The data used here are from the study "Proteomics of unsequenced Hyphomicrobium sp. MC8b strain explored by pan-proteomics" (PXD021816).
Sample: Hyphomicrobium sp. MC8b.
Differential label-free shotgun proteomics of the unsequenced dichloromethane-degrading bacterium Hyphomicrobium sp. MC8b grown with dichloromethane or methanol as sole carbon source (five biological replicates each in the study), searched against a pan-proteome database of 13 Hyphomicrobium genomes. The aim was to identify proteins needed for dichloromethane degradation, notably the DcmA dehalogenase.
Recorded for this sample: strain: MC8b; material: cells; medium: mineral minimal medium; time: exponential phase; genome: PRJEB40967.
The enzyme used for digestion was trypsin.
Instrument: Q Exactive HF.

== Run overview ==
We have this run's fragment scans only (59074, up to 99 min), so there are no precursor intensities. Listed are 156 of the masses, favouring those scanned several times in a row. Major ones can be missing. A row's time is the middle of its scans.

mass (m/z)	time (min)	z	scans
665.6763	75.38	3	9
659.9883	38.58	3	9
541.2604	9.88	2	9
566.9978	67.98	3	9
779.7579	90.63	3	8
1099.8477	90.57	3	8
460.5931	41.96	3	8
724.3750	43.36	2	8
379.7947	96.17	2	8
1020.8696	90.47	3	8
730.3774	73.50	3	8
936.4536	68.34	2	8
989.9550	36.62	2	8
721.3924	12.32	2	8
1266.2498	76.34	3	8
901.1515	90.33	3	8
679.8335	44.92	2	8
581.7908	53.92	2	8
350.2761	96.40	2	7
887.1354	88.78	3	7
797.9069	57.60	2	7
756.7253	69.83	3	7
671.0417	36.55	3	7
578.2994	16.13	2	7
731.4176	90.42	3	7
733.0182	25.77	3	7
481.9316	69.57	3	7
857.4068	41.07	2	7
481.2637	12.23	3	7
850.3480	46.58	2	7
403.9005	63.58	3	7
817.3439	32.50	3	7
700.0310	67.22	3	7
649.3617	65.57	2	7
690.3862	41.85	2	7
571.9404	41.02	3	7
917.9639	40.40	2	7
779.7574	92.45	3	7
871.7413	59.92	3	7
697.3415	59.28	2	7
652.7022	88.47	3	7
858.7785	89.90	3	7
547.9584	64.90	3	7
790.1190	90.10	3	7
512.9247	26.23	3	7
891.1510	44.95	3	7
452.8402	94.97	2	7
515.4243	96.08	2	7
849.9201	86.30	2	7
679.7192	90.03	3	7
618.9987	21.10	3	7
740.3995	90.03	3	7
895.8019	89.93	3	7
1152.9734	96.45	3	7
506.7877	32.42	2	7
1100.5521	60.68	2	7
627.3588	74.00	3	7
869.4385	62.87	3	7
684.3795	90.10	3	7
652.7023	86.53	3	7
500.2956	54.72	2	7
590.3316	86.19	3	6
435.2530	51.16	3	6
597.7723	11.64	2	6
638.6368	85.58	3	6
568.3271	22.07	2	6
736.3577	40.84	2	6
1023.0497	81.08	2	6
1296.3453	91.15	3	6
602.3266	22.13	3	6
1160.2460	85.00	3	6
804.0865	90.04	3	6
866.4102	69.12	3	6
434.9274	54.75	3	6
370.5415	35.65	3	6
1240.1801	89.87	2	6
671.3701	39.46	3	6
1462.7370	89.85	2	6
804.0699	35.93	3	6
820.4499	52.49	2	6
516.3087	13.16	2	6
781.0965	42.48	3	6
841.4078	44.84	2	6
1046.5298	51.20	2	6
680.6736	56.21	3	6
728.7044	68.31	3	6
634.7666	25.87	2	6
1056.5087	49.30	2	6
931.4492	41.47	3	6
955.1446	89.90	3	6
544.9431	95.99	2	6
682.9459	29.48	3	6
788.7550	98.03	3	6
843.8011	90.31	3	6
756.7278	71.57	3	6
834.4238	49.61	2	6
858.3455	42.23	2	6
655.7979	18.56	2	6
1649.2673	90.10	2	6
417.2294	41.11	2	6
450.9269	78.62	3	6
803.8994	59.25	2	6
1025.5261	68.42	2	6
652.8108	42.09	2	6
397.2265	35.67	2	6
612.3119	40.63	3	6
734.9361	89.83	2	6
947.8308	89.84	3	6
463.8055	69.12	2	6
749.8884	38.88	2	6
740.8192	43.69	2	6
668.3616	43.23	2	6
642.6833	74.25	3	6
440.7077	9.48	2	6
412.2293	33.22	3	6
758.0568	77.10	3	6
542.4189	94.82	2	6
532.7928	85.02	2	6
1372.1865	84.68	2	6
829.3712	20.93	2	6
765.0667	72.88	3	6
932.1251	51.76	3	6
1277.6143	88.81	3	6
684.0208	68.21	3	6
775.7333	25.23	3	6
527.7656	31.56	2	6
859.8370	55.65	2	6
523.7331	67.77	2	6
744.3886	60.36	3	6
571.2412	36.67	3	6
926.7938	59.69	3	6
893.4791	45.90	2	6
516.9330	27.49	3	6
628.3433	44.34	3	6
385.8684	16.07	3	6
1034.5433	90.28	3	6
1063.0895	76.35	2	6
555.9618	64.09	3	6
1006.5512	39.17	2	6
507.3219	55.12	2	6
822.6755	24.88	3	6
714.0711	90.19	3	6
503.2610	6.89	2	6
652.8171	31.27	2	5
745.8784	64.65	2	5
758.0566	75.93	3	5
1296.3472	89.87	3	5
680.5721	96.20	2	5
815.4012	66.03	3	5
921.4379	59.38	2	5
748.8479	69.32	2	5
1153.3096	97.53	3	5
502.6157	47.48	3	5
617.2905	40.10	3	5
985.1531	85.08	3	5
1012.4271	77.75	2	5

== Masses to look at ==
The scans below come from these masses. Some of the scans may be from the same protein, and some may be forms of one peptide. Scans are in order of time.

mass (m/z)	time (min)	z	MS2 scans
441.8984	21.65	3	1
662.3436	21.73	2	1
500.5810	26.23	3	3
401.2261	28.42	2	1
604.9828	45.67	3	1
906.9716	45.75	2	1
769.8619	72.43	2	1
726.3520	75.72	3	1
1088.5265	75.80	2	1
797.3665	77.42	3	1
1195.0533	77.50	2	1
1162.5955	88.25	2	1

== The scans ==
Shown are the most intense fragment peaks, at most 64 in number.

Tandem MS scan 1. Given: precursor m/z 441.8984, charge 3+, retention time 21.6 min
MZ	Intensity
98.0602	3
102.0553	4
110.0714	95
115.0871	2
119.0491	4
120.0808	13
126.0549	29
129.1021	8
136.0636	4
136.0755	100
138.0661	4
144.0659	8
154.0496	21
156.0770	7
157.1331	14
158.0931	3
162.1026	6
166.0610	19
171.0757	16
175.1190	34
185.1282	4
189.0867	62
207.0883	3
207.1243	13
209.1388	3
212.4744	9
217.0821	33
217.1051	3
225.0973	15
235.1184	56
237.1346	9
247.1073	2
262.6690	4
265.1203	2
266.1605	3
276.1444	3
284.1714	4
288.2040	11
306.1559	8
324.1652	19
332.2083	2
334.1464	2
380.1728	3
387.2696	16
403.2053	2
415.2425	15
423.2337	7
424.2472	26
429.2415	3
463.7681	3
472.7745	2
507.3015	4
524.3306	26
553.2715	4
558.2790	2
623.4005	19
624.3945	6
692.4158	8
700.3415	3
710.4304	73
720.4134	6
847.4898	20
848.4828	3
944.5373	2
Peak identities: y1 175.1190 | y2 288.2040 | y3 387.2696 | y4 524.3306 | y4 2+ 262.6690 | y5 623.4005 | y6 710.4304 | y7 847.4898 | y7 2+ 424.2472 | y8 944.5373 | y8 2+ 472.7745 | b2 217.0821 | y1-NH3 158.0931 | y4-NH3 507.3015 | y6-H2O 692.4158 | y7-H2O 2+ 415.2425 | y8-H2O 2+ 463.7681 | a2 189.0867 | internal HS-H2O 207.0883 | internal PH-CO 207.1243 | internal VH-CO 209.1388 | internal HS 225.0973 | internal PH 235.1184 | internal VH 237.1346 | internal HSV-H2O 306.1559 | internal HSV 324.1652 | internal SVHV 423.2337 | internal PHSVH 558.2790 | imm. E 102.0553 | imm. H 110.0714 | imm. Y 136.0755
Leading candidate: SEYPHSVHVLR [0.99]
Source protein: Formate dehydrogenase beta subunit (SAMN04488557_0829, A0A1I7MZG5, Hyphomicrobium facile)

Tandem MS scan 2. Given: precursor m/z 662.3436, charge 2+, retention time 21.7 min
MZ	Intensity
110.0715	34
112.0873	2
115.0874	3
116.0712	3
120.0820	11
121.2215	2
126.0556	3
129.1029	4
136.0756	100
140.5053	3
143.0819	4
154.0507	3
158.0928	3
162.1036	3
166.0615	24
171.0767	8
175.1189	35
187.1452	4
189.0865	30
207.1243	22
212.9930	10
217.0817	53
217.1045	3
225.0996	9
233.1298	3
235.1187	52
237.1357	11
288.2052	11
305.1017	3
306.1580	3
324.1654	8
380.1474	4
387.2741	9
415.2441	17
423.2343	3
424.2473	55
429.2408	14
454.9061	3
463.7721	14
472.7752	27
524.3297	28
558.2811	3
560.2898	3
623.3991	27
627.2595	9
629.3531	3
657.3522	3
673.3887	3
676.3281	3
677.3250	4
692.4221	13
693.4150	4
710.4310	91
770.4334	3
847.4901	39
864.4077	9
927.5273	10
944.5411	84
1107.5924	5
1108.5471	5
The same neutral mass as scan 1, at another charge and at about the same time. The peaks in common include scan 1's y3, y4, y5, y6, y7, y7 2+, y8 and y8 2+.
Peak identities: y1 175.1189 | y2 288.2052 | y3 387.2741 | y4 524.3297 | y5 623.3991 | y6 710.4310 | y7 847.4901 | y7 2+ 424.2473 | y8 944.5411 | y8 2+ 472.7752 | b2 217.0817 | b3 380.1474 | y1-NH3 158.0928 | y6-H2O 692.4221 | y7-H2O 2+ 415.2441 | y8-H2O 2+ 463.7721 | a2 189.0865 | internal PH-CO 207.1243 | internal HS 225.0996 | internal PH 235.1187 | internal VH 237.1357 | internal HSV-H2O 306.1580 | internal HSV 324.1654 | internal SVHV 423.2343 | internal PHSVH 558.2811 | imm. H 110.0715 | imm. R-NH3 112.0873 | imm. Y 136.0756
Leading candidate: SEYPHSVHVLR [0.99]
Source protein: Formate dehydrogenase beta subunit (SAMN04488557_0829, A0A1I7MZG5, Hyphomicrobium facile)

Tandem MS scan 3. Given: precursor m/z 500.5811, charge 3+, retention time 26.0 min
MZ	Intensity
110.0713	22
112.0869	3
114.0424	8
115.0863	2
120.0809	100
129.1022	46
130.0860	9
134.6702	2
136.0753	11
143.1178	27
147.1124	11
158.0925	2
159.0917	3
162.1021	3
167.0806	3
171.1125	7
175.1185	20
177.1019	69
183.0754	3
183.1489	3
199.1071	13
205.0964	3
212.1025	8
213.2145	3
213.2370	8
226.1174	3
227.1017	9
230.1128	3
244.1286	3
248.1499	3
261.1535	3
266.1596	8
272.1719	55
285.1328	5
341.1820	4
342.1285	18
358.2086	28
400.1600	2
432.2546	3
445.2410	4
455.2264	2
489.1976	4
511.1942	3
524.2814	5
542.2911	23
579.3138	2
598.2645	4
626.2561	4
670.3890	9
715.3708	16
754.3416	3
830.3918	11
Peak identities: y1 147.1124 | y2 261.1535 | y3 358.2086 | y4 445.2410 | y5 542.2911 | y6 670.3890 | b2 205.0964 | y1-H2O 129.1022 | y1-NH3 130.0860 | y2-NH3 244.1286 | y3-NH3 341.1820 | y5-H2O 524.2814 | a2 177.1019 | internal PE-CO 199.1071 | internal PN 212.1025 | internal PE 227.1017 | internal HK 266.1596 | internal FH 285.1328 | internal PED 342.1285 | internal DFH 400.1600 | internal FPED 489.1976 | internal PEDFH 626.2561 | imm. H 110.0713 | imm. F 120.0809
Leading candidate: GFPEDFHKPSPNK [0.98]
Source protein: Formate dehydrogenase beta subunit (SAMN04488557_0829, A0A1I7MZG5, Hyphomicrobium facile)

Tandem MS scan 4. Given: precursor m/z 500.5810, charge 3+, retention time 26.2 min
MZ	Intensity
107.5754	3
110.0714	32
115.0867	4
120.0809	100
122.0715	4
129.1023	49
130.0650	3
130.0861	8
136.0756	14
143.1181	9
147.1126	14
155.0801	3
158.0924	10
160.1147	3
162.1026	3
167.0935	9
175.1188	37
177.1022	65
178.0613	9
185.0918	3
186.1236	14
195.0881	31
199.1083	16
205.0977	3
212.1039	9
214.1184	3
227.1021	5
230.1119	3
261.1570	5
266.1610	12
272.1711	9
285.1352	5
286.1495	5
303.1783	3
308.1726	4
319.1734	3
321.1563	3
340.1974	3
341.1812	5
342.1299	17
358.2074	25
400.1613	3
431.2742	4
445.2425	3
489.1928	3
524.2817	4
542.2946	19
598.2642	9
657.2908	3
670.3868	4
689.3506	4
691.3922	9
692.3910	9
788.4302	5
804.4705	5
The same precursor as scan 3 and at about the same time. Shared peaks include that scan's b2, y1, y2, y3, y4, y5 and y6.
Peak identities: y1 147.1126 | y2 261.1570 | y3 358.2074 | y4 445.2425 | y5 542.2946 | y6 670.3868 | b2 205.0977 | y1-H2O 129.1023 | y1-NH3 130.0861 | y3-H2O 340.1974 | y3-NH3 341.1812 | y4-H2O 2+ 214.1184 | y5-H2O 524.2817 | a2 177.1022 | internal PS 185.0918 | internal PE-CO 199.1083 | internal PN 212.1039 | internal PE 227.1021 | internal HK 266.1610 | internal FH 285.1352 | internal PED 342.1299 | internal DFH 400.1613 | imm. H 110.0714 | imm. F 120.0809
Leading candidate: GFPEDFHKPSPNK [0.98]
Source protein: Formate dehydrogenase beta subunit (SAMN04488557_0829, A0A1I7MZG5, Hyphomicrobium facile)

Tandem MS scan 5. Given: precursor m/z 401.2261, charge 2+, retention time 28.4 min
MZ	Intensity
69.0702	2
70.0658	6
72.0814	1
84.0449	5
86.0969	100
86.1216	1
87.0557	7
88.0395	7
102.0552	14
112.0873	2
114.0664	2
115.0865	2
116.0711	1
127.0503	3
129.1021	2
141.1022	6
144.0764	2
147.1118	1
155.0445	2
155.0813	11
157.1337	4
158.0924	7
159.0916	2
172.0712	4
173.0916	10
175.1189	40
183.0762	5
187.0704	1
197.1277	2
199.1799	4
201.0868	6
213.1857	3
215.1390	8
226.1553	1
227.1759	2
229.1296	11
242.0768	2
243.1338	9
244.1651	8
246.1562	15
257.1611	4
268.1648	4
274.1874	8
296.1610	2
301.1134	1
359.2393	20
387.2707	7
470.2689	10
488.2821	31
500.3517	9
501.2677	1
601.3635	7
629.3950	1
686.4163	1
Peak identities: y1 175.1189 | y2 246.1562 | y3 359.2393 | y4 488.2821 | y5 601.3635 | b2 201.0868 | y1-NH3 158.0924 | y2-NH3 229.1296 | y4-H2O 470.2689 | b2-H2O 183.0762 | b3-H2O 296.1610 | a1 102.0552 | a2 173.0916 | internal IE-CO 215.1390 | internal IE 243.1338 | imm. E-H2O 84.0449 | imm. L/I 86.0969 | imm. R-NH3 112.0873
Leading candidate: EAIEIAR [0.85]
Source protein: Formate dehydrogenase beta subunit (SAMN04488557_0829, A0A1I7MZG5, Hyphomicrobium facile)

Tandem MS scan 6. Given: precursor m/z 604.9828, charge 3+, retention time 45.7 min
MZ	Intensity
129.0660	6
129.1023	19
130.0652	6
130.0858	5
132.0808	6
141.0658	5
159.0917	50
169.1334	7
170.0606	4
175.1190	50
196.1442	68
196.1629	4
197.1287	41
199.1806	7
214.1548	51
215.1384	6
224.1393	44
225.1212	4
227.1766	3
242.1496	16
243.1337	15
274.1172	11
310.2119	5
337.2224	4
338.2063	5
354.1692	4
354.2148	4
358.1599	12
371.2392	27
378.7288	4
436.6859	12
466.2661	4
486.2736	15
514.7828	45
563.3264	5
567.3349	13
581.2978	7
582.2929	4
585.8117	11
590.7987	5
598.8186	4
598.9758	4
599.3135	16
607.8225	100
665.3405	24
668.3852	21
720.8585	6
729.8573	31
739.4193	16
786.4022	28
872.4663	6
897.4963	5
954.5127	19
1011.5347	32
Peak identities: y1 175.1190 | y3 371.2392 | y7 2+ 378.7288 | y10 2+ 486.2736 | y11 2+ 514.7828 | y12 2+ 607.8225 | y13 2+ 665.3405 | y14 2+ 729.8573 | y15 2+ 786.4022 | b2 242.1496 | y3-NH3 354.2148 | y5-NH3 567.3349 | y6-NH3 668.3852 | y7-NH3 739.4193 | y9-NH3 897.4963 | y10-NH3 954.5127 | y11-NH3 1011.5347 | y12-H2O 2+ 598.8186 | y14-H2O 2+ 720.8585 | b2-H2O 224.1393 | b2-NH3 225.1212 | b3-H2O 337.2224 | b3-NH3 338.2063 | b4-H2O 466.2661 | b5-H2O 581.2978 | a2 214.1548 | parent-H2O 3+ 598.9758 | internal PV-CO 169.1334 | internal PV 197.1287 | internal LI-CO 199.1806 | internal IE-CO 215.1384 | internal LI 227.1766 | internal IE 243.1337 | internal IED 358.1599 | imm. W 159.0917
Leading candidate: QLIEDWGGGTATGRPVR [0.99]
Source protein: Formate dehydrogenase beta subunit (SAMN04488557_0829, A0A1I7MZG5, Hyphomicrobium facile)

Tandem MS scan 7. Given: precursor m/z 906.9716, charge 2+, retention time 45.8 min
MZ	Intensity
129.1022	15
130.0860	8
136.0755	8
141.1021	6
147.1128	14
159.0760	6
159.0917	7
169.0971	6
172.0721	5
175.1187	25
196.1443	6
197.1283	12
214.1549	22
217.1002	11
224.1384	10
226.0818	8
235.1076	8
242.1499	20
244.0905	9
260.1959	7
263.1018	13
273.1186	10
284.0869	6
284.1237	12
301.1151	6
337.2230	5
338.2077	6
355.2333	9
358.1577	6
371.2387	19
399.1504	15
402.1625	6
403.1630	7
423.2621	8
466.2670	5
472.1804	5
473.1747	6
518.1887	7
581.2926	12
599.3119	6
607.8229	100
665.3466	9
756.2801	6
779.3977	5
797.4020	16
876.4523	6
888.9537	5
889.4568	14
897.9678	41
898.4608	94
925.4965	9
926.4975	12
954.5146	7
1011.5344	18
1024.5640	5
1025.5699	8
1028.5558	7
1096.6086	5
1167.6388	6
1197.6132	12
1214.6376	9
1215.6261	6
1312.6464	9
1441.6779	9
Same neutral mass as scan 6, in a different charge state and at about the same time. Recurring here: scan 6's b2, y1, y3 and y12 2+.
Peak identities: y1 175.1187 | y3 371.2387 | y11 1028.5558 | y12 1214.6376 | y12 2+ 607.8229 | b2 242.1499 | b3 355.2333 | y10-NH3 954.5146 | y11-NH3 1011.5344 | y12-NH3 1197.6132 | y13-NH3 1312.6464 | y14-NH3 1441.6779 | b2-H2O 224.1384 | b3-H2O 337.2230 | b3-NH3 338.2077 | b4-H2O 466.2670 | b5-H2O 581.2926 | a2 214.1549 | parent-H2O 2+ 897.9678 | parent-NH3 2+ 898.4608 | internal GT 159.0760 | internal GGG 172.0721 | internal PV 197.1283 | internal GGGT 273.1186 | internal IED 358.1577 | imm. W 159.0917
Leading candidate: QLIEDWGGGTATGRPVR [0.90]
Source protein: Formate dehydrogenase beta subunit (SAMN04488557_0829, A0A1I7MZG5, Hyphomicrobium facile)

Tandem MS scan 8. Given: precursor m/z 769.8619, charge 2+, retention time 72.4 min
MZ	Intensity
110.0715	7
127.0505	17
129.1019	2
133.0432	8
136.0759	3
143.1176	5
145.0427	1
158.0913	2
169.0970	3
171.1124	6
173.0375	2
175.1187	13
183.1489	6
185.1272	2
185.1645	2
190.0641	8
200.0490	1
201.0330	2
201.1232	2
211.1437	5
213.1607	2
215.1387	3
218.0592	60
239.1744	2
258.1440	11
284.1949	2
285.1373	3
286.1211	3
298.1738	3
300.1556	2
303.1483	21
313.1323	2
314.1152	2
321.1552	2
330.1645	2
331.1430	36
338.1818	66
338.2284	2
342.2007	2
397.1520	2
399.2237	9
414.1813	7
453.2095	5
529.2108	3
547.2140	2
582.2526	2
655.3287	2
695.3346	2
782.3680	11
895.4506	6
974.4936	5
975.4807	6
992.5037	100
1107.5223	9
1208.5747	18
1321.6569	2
Peak identities: y1 175.1187 | y2 338.1818 | y3 453.2095 | y4 582.2526 | y5 695.3346 | y6 782.3680 | y7 895.4506 | y8 992.5037 | y9 1107.5223 | y10 1208.5747 | y11 1321.6569 | b2 218.0592 | b3 331.1430 | b5 547.2140 | y1-NH3 158.0913 | y2-NH3 321.1552 | y8-H2O 974.4936 | y8-NH3 975.4807 | b2-H2O 200.0490 | b3-H2O 313.1323 | b4-H2O 414.1813 | b5-H2O 529.2108 | a1 133.0432 | a2 190.0641 | a3 303.1483 | internal GI-CO 143.1176 | internal GI 171.1124 | internal PL-CO 183.1489 | internal LS 201.1232 | internal PL 211.1437 | internal IT 215.1387 | internal PLS 298.1738 | internal ITD 330.1645 | internal PLSIED 655.3287 | imm. Y 136.0759
Leading candidate: C[Carbamidomethyl]GITDPLSIEDYR [0.99]
Source protein: Formate dehydrogenase beta subunit (SAMN04488557_0829, A0A1I7MZG5, Hyphomicrobium facile)

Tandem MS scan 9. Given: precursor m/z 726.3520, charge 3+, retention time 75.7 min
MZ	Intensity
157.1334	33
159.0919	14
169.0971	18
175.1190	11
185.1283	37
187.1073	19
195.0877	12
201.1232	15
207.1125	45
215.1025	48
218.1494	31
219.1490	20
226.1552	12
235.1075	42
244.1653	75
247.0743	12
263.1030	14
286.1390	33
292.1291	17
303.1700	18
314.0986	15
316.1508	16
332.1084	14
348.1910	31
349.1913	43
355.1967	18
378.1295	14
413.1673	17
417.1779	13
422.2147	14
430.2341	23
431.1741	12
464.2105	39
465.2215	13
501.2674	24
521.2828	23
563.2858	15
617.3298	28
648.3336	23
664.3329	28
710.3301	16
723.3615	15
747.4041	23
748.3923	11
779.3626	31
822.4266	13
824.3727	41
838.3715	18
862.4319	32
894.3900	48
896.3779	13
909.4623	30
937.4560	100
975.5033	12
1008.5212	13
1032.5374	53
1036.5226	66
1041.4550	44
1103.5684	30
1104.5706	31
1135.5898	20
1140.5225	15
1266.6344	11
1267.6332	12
Peak identities: y2 218.1494 | y3 349.1913 | y5 563.2858 | y6 664.3329 | y7 779.3626 | y8 894.3900 | y9 1041.4550 | y10 1140.5225 | b2 215.1025 | b3 286.1390 | b4 417.1779 | b7 710.3301 | b9 824.3727 | b10 937.4560 | b11 1036.5226 | b12 1135.5898 | y2-NH3 201.1232 | a2 187.1073 | a10 909.4623 | internal GH 195.0877 | internal FD-CO 235.1075 | internal DM 247.0743 | internal FD 263.1030 | internal DDT-H2O 314.0986 | internal DTV 316.1508 | internal DDT 332.1084 | internal FDD 378.1295 | internal DDTV 431.1741
Leading candidate: VDAMVGHGGLVVFDDTVDMAK with an M+1 precursor [0.99]
Source protein: Formate dehydrogenase beta subunit (SAMN04488557_0829, A0A1I7MZG5, Hyphomicrobium facile)

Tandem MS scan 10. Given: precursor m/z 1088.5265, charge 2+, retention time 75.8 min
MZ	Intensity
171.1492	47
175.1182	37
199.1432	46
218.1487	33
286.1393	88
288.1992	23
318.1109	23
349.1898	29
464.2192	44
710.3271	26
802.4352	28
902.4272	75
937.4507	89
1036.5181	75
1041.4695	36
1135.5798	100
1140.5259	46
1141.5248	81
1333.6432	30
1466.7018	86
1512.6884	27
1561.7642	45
Peak identities: y2 218.1487 | y3 349.1898 | y4 464.2192 | y9 1041.4695 | y10 1140.5259 | y14 1466.7018 | b3 286.1393 | b7 710.3271 | b10 937.4507 | b11 1036.5181 | b12 1135.5798 | b15 1512.6884 | internal VV-CO 171.1492 | internal VV 199.1432 | internal DAM 318.1109
Leading candidate: VDAMVGHGGLVVFDDTVDMAK [0.90]
Source protein: Formate dehydrogenase beta subunit (SAMN04488557_0829, A0A1I7MZG5, Hyphomicrobium facile)

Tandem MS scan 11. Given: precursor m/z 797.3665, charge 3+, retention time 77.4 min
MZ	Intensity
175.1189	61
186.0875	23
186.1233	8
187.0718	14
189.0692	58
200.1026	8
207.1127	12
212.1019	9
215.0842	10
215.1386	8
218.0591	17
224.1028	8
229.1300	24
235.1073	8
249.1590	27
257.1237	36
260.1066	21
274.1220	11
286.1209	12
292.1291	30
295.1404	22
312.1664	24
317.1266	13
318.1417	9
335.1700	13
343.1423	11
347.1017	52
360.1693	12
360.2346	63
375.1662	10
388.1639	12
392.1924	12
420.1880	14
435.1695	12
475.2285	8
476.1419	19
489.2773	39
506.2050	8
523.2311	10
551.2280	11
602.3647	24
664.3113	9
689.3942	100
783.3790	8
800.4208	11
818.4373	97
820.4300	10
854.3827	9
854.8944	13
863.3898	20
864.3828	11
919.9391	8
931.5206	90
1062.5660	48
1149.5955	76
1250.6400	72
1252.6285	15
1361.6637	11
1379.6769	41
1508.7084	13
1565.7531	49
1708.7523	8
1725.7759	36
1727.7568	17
Peak identities: y1 175.1189 | y3 360.2346 | y4 489.2773 | y5 602.3647 | y6 689.3942 | y7 818.4373 | y8 931.5206 | y9 1062.5660 | y10 1149.5955 | y11 1250.6400 | y12 1379.6769 | y14 1565.7531 | y14 2+ 783.3790 | y15 1725.7759 | y15 2+ 863.3898 | y16 2+ 919.9391 | b2 189.0692 | b3 260.1066 | b4 317.1266 | b5 388.1639 | b6 551.2280 | b7 664.3113 | y7-H2O 800.4208 | y12-H2O 1361.6637 | y15-NH3 1708.7523 | y15-H2O 2+ 854.3827 | a5 360.1693 | a6 523.2311 | internal GAG 186.0875 | internal GK 186.1233 | internal GE 187.0718 | internal AGA 200.1026 | internal AY-CO 207.1127 | internal C[Carbamidomethyl]G 218.0591 | internal AY 235.1073 | internal GAGA 257.1237 | internal IC[Carbamidomethyl] 274.1220 | internal GAY 292.1291 | internal C[Carbamidomethyl]GE 347.1017 | internal C[Carbamidomethyl]GEE 476.1419
Leading candidate: MGAGAYIC[Carbamidomethyl]GEETSMLESIEGKR with an M+1 precursor [0.99]
Source protein: Formate dehydrogenase beta subunit (SAMN04488557_0829, A0A1I7MZG5, Hyphomicrobium facile)

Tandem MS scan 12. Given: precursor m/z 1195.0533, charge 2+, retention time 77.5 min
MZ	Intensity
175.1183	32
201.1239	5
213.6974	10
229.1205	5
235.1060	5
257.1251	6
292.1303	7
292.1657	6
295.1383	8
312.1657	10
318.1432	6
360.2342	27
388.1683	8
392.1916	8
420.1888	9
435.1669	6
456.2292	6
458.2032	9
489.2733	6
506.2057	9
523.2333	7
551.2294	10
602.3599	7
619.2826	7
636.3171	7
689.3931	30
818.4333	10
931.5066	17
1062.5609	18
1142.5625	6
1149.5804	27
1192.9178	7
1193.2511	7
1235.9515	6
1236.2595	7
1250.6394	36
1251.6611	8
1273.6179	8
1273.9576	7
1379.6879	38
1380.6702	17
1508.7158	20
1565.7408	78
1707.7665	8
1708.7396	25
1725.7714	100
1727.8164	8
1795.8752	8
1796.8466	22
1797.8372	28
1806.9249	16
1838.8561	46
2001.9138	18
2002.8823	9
Peak identities: y1 175.1183 | y3 360.2342 | y4 489.2733 | y5 602.3599 | y6 689.3931 | y7 818.4333 | y8 931.5066 | y9 1062.5609 | y10 1149.5804 | y11 1250.6394 | y12 1379.6879 | y13 1508.7158 | y14 1565.7408 | y15 1725.7714 | y16 1838.8561 | y17 2001.9138 | b5 388.1683 | b6 551.2294 | y15-H2O 1707.7665 | y15-NH3 1708.7396 | a6 523.2333 | internal SI 201.1239 | internal AY 235.1060 | internal GAGA 257.1251 | internal GAY 292.1303
Leading candidate: MGAGAYIC[Carbamidomethyl]GEETSMLESIEGKR [0.90]
Source protein: Formate dehydrogenase beta subunit (SAMN04488557_0829, A0A1I7MZG5, Hyphomicrobium facile)

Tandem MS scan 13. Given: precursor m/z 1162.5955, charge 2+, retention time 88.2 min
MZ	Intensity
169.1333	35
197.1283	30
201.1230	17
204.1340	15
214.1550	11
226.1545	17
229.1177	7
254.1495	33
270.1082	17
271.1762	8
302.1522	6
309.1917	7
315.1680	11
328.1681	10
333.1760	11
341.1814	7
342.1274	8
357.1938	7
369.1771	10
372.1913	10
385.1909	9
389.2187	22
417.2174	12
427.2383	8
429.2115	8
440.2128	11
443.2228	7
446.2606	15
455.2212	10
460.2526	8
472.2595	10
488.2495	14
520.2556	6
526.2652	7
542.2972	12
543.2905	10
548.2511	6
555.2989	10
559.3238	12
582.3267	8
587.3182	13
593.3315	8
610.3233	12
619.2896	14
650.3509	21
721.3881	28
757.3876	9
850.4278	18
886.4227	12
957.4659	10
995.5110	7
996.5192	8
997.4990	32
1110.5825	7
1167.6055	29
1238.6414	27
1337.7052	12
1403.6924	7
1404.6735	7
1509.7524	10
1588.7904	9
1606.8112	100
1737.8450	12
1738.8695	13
Peak identities: no assignments
Leading candidate: unknown

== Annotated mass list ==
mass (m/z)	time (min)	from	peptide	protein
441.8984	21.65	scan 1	SEYPHSVHVLR	Formate dehydrogenase beta subunit (A0A1I7MZG5)
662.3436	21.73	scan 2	SEYPHSVHVLR	Formate dehydrogenase beta subunit (A0A1I7MZG5)
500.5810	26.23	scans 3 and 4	GFPEDFHKPSPNK	Formate dehydrogenase beta subunit (A0A1I7MZG5)
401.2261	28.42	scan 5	EAIEIAR	Formate dehydrogenase beta subunit (A0A1I7MZG5)
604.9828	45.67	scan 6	QLIEDWGGGTATGRPVR	Formate dehydrogenase beta subunit (A0A1I7MZG5)
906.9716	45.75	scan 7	QLIEDWGGGTATGRPVR	Formate dehydrogenase beta subunit (A0A1I7MZG5)
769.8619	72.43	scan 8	C[Carbamidomethyl]GITDPLSIEDYR	Formate dehydrogenase beta subunit (A0A1I7MZG5)
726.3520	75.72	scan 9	VDAMVGHGGLVVFDDTVDMAK with an M+1 precursor	Formate dehydrogenase beta subunit (A0A1I7MZG5)
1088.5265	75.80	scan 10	VDAMVGHGGLVVFDDTVDMAK	Formate dehydrogenase beta subunit (A0A1I7MZG5)
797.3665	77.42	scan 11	MGAGAYIC[Carbamidomethyl]GEETSMLESIEGKR with an M+1 precursor	Formate dehydrogenase beta subunit (A0A1I7MZG5)
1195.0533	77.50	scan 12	MGAGAYIC[Carbamidomethyl]GEETSMLESIEGKR	Formate dehydrogenase beta subunit (A0A1I7MZG5)
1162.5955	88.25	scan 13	unknown	-

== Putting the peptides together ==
- Scans 1, 2, 3, 4, 5, 6, 7, 8, 9, 10, 11 and 12: 7 peptides of Formate dehydrogenase beta subunit (SAMN04488557_0829, A0A1I7MZG5, Hyphomicrobium facile). These scans cover residues 109-121, 223-240, 262-283, 361-377, 406-426 and 502-514 of its 521 residues.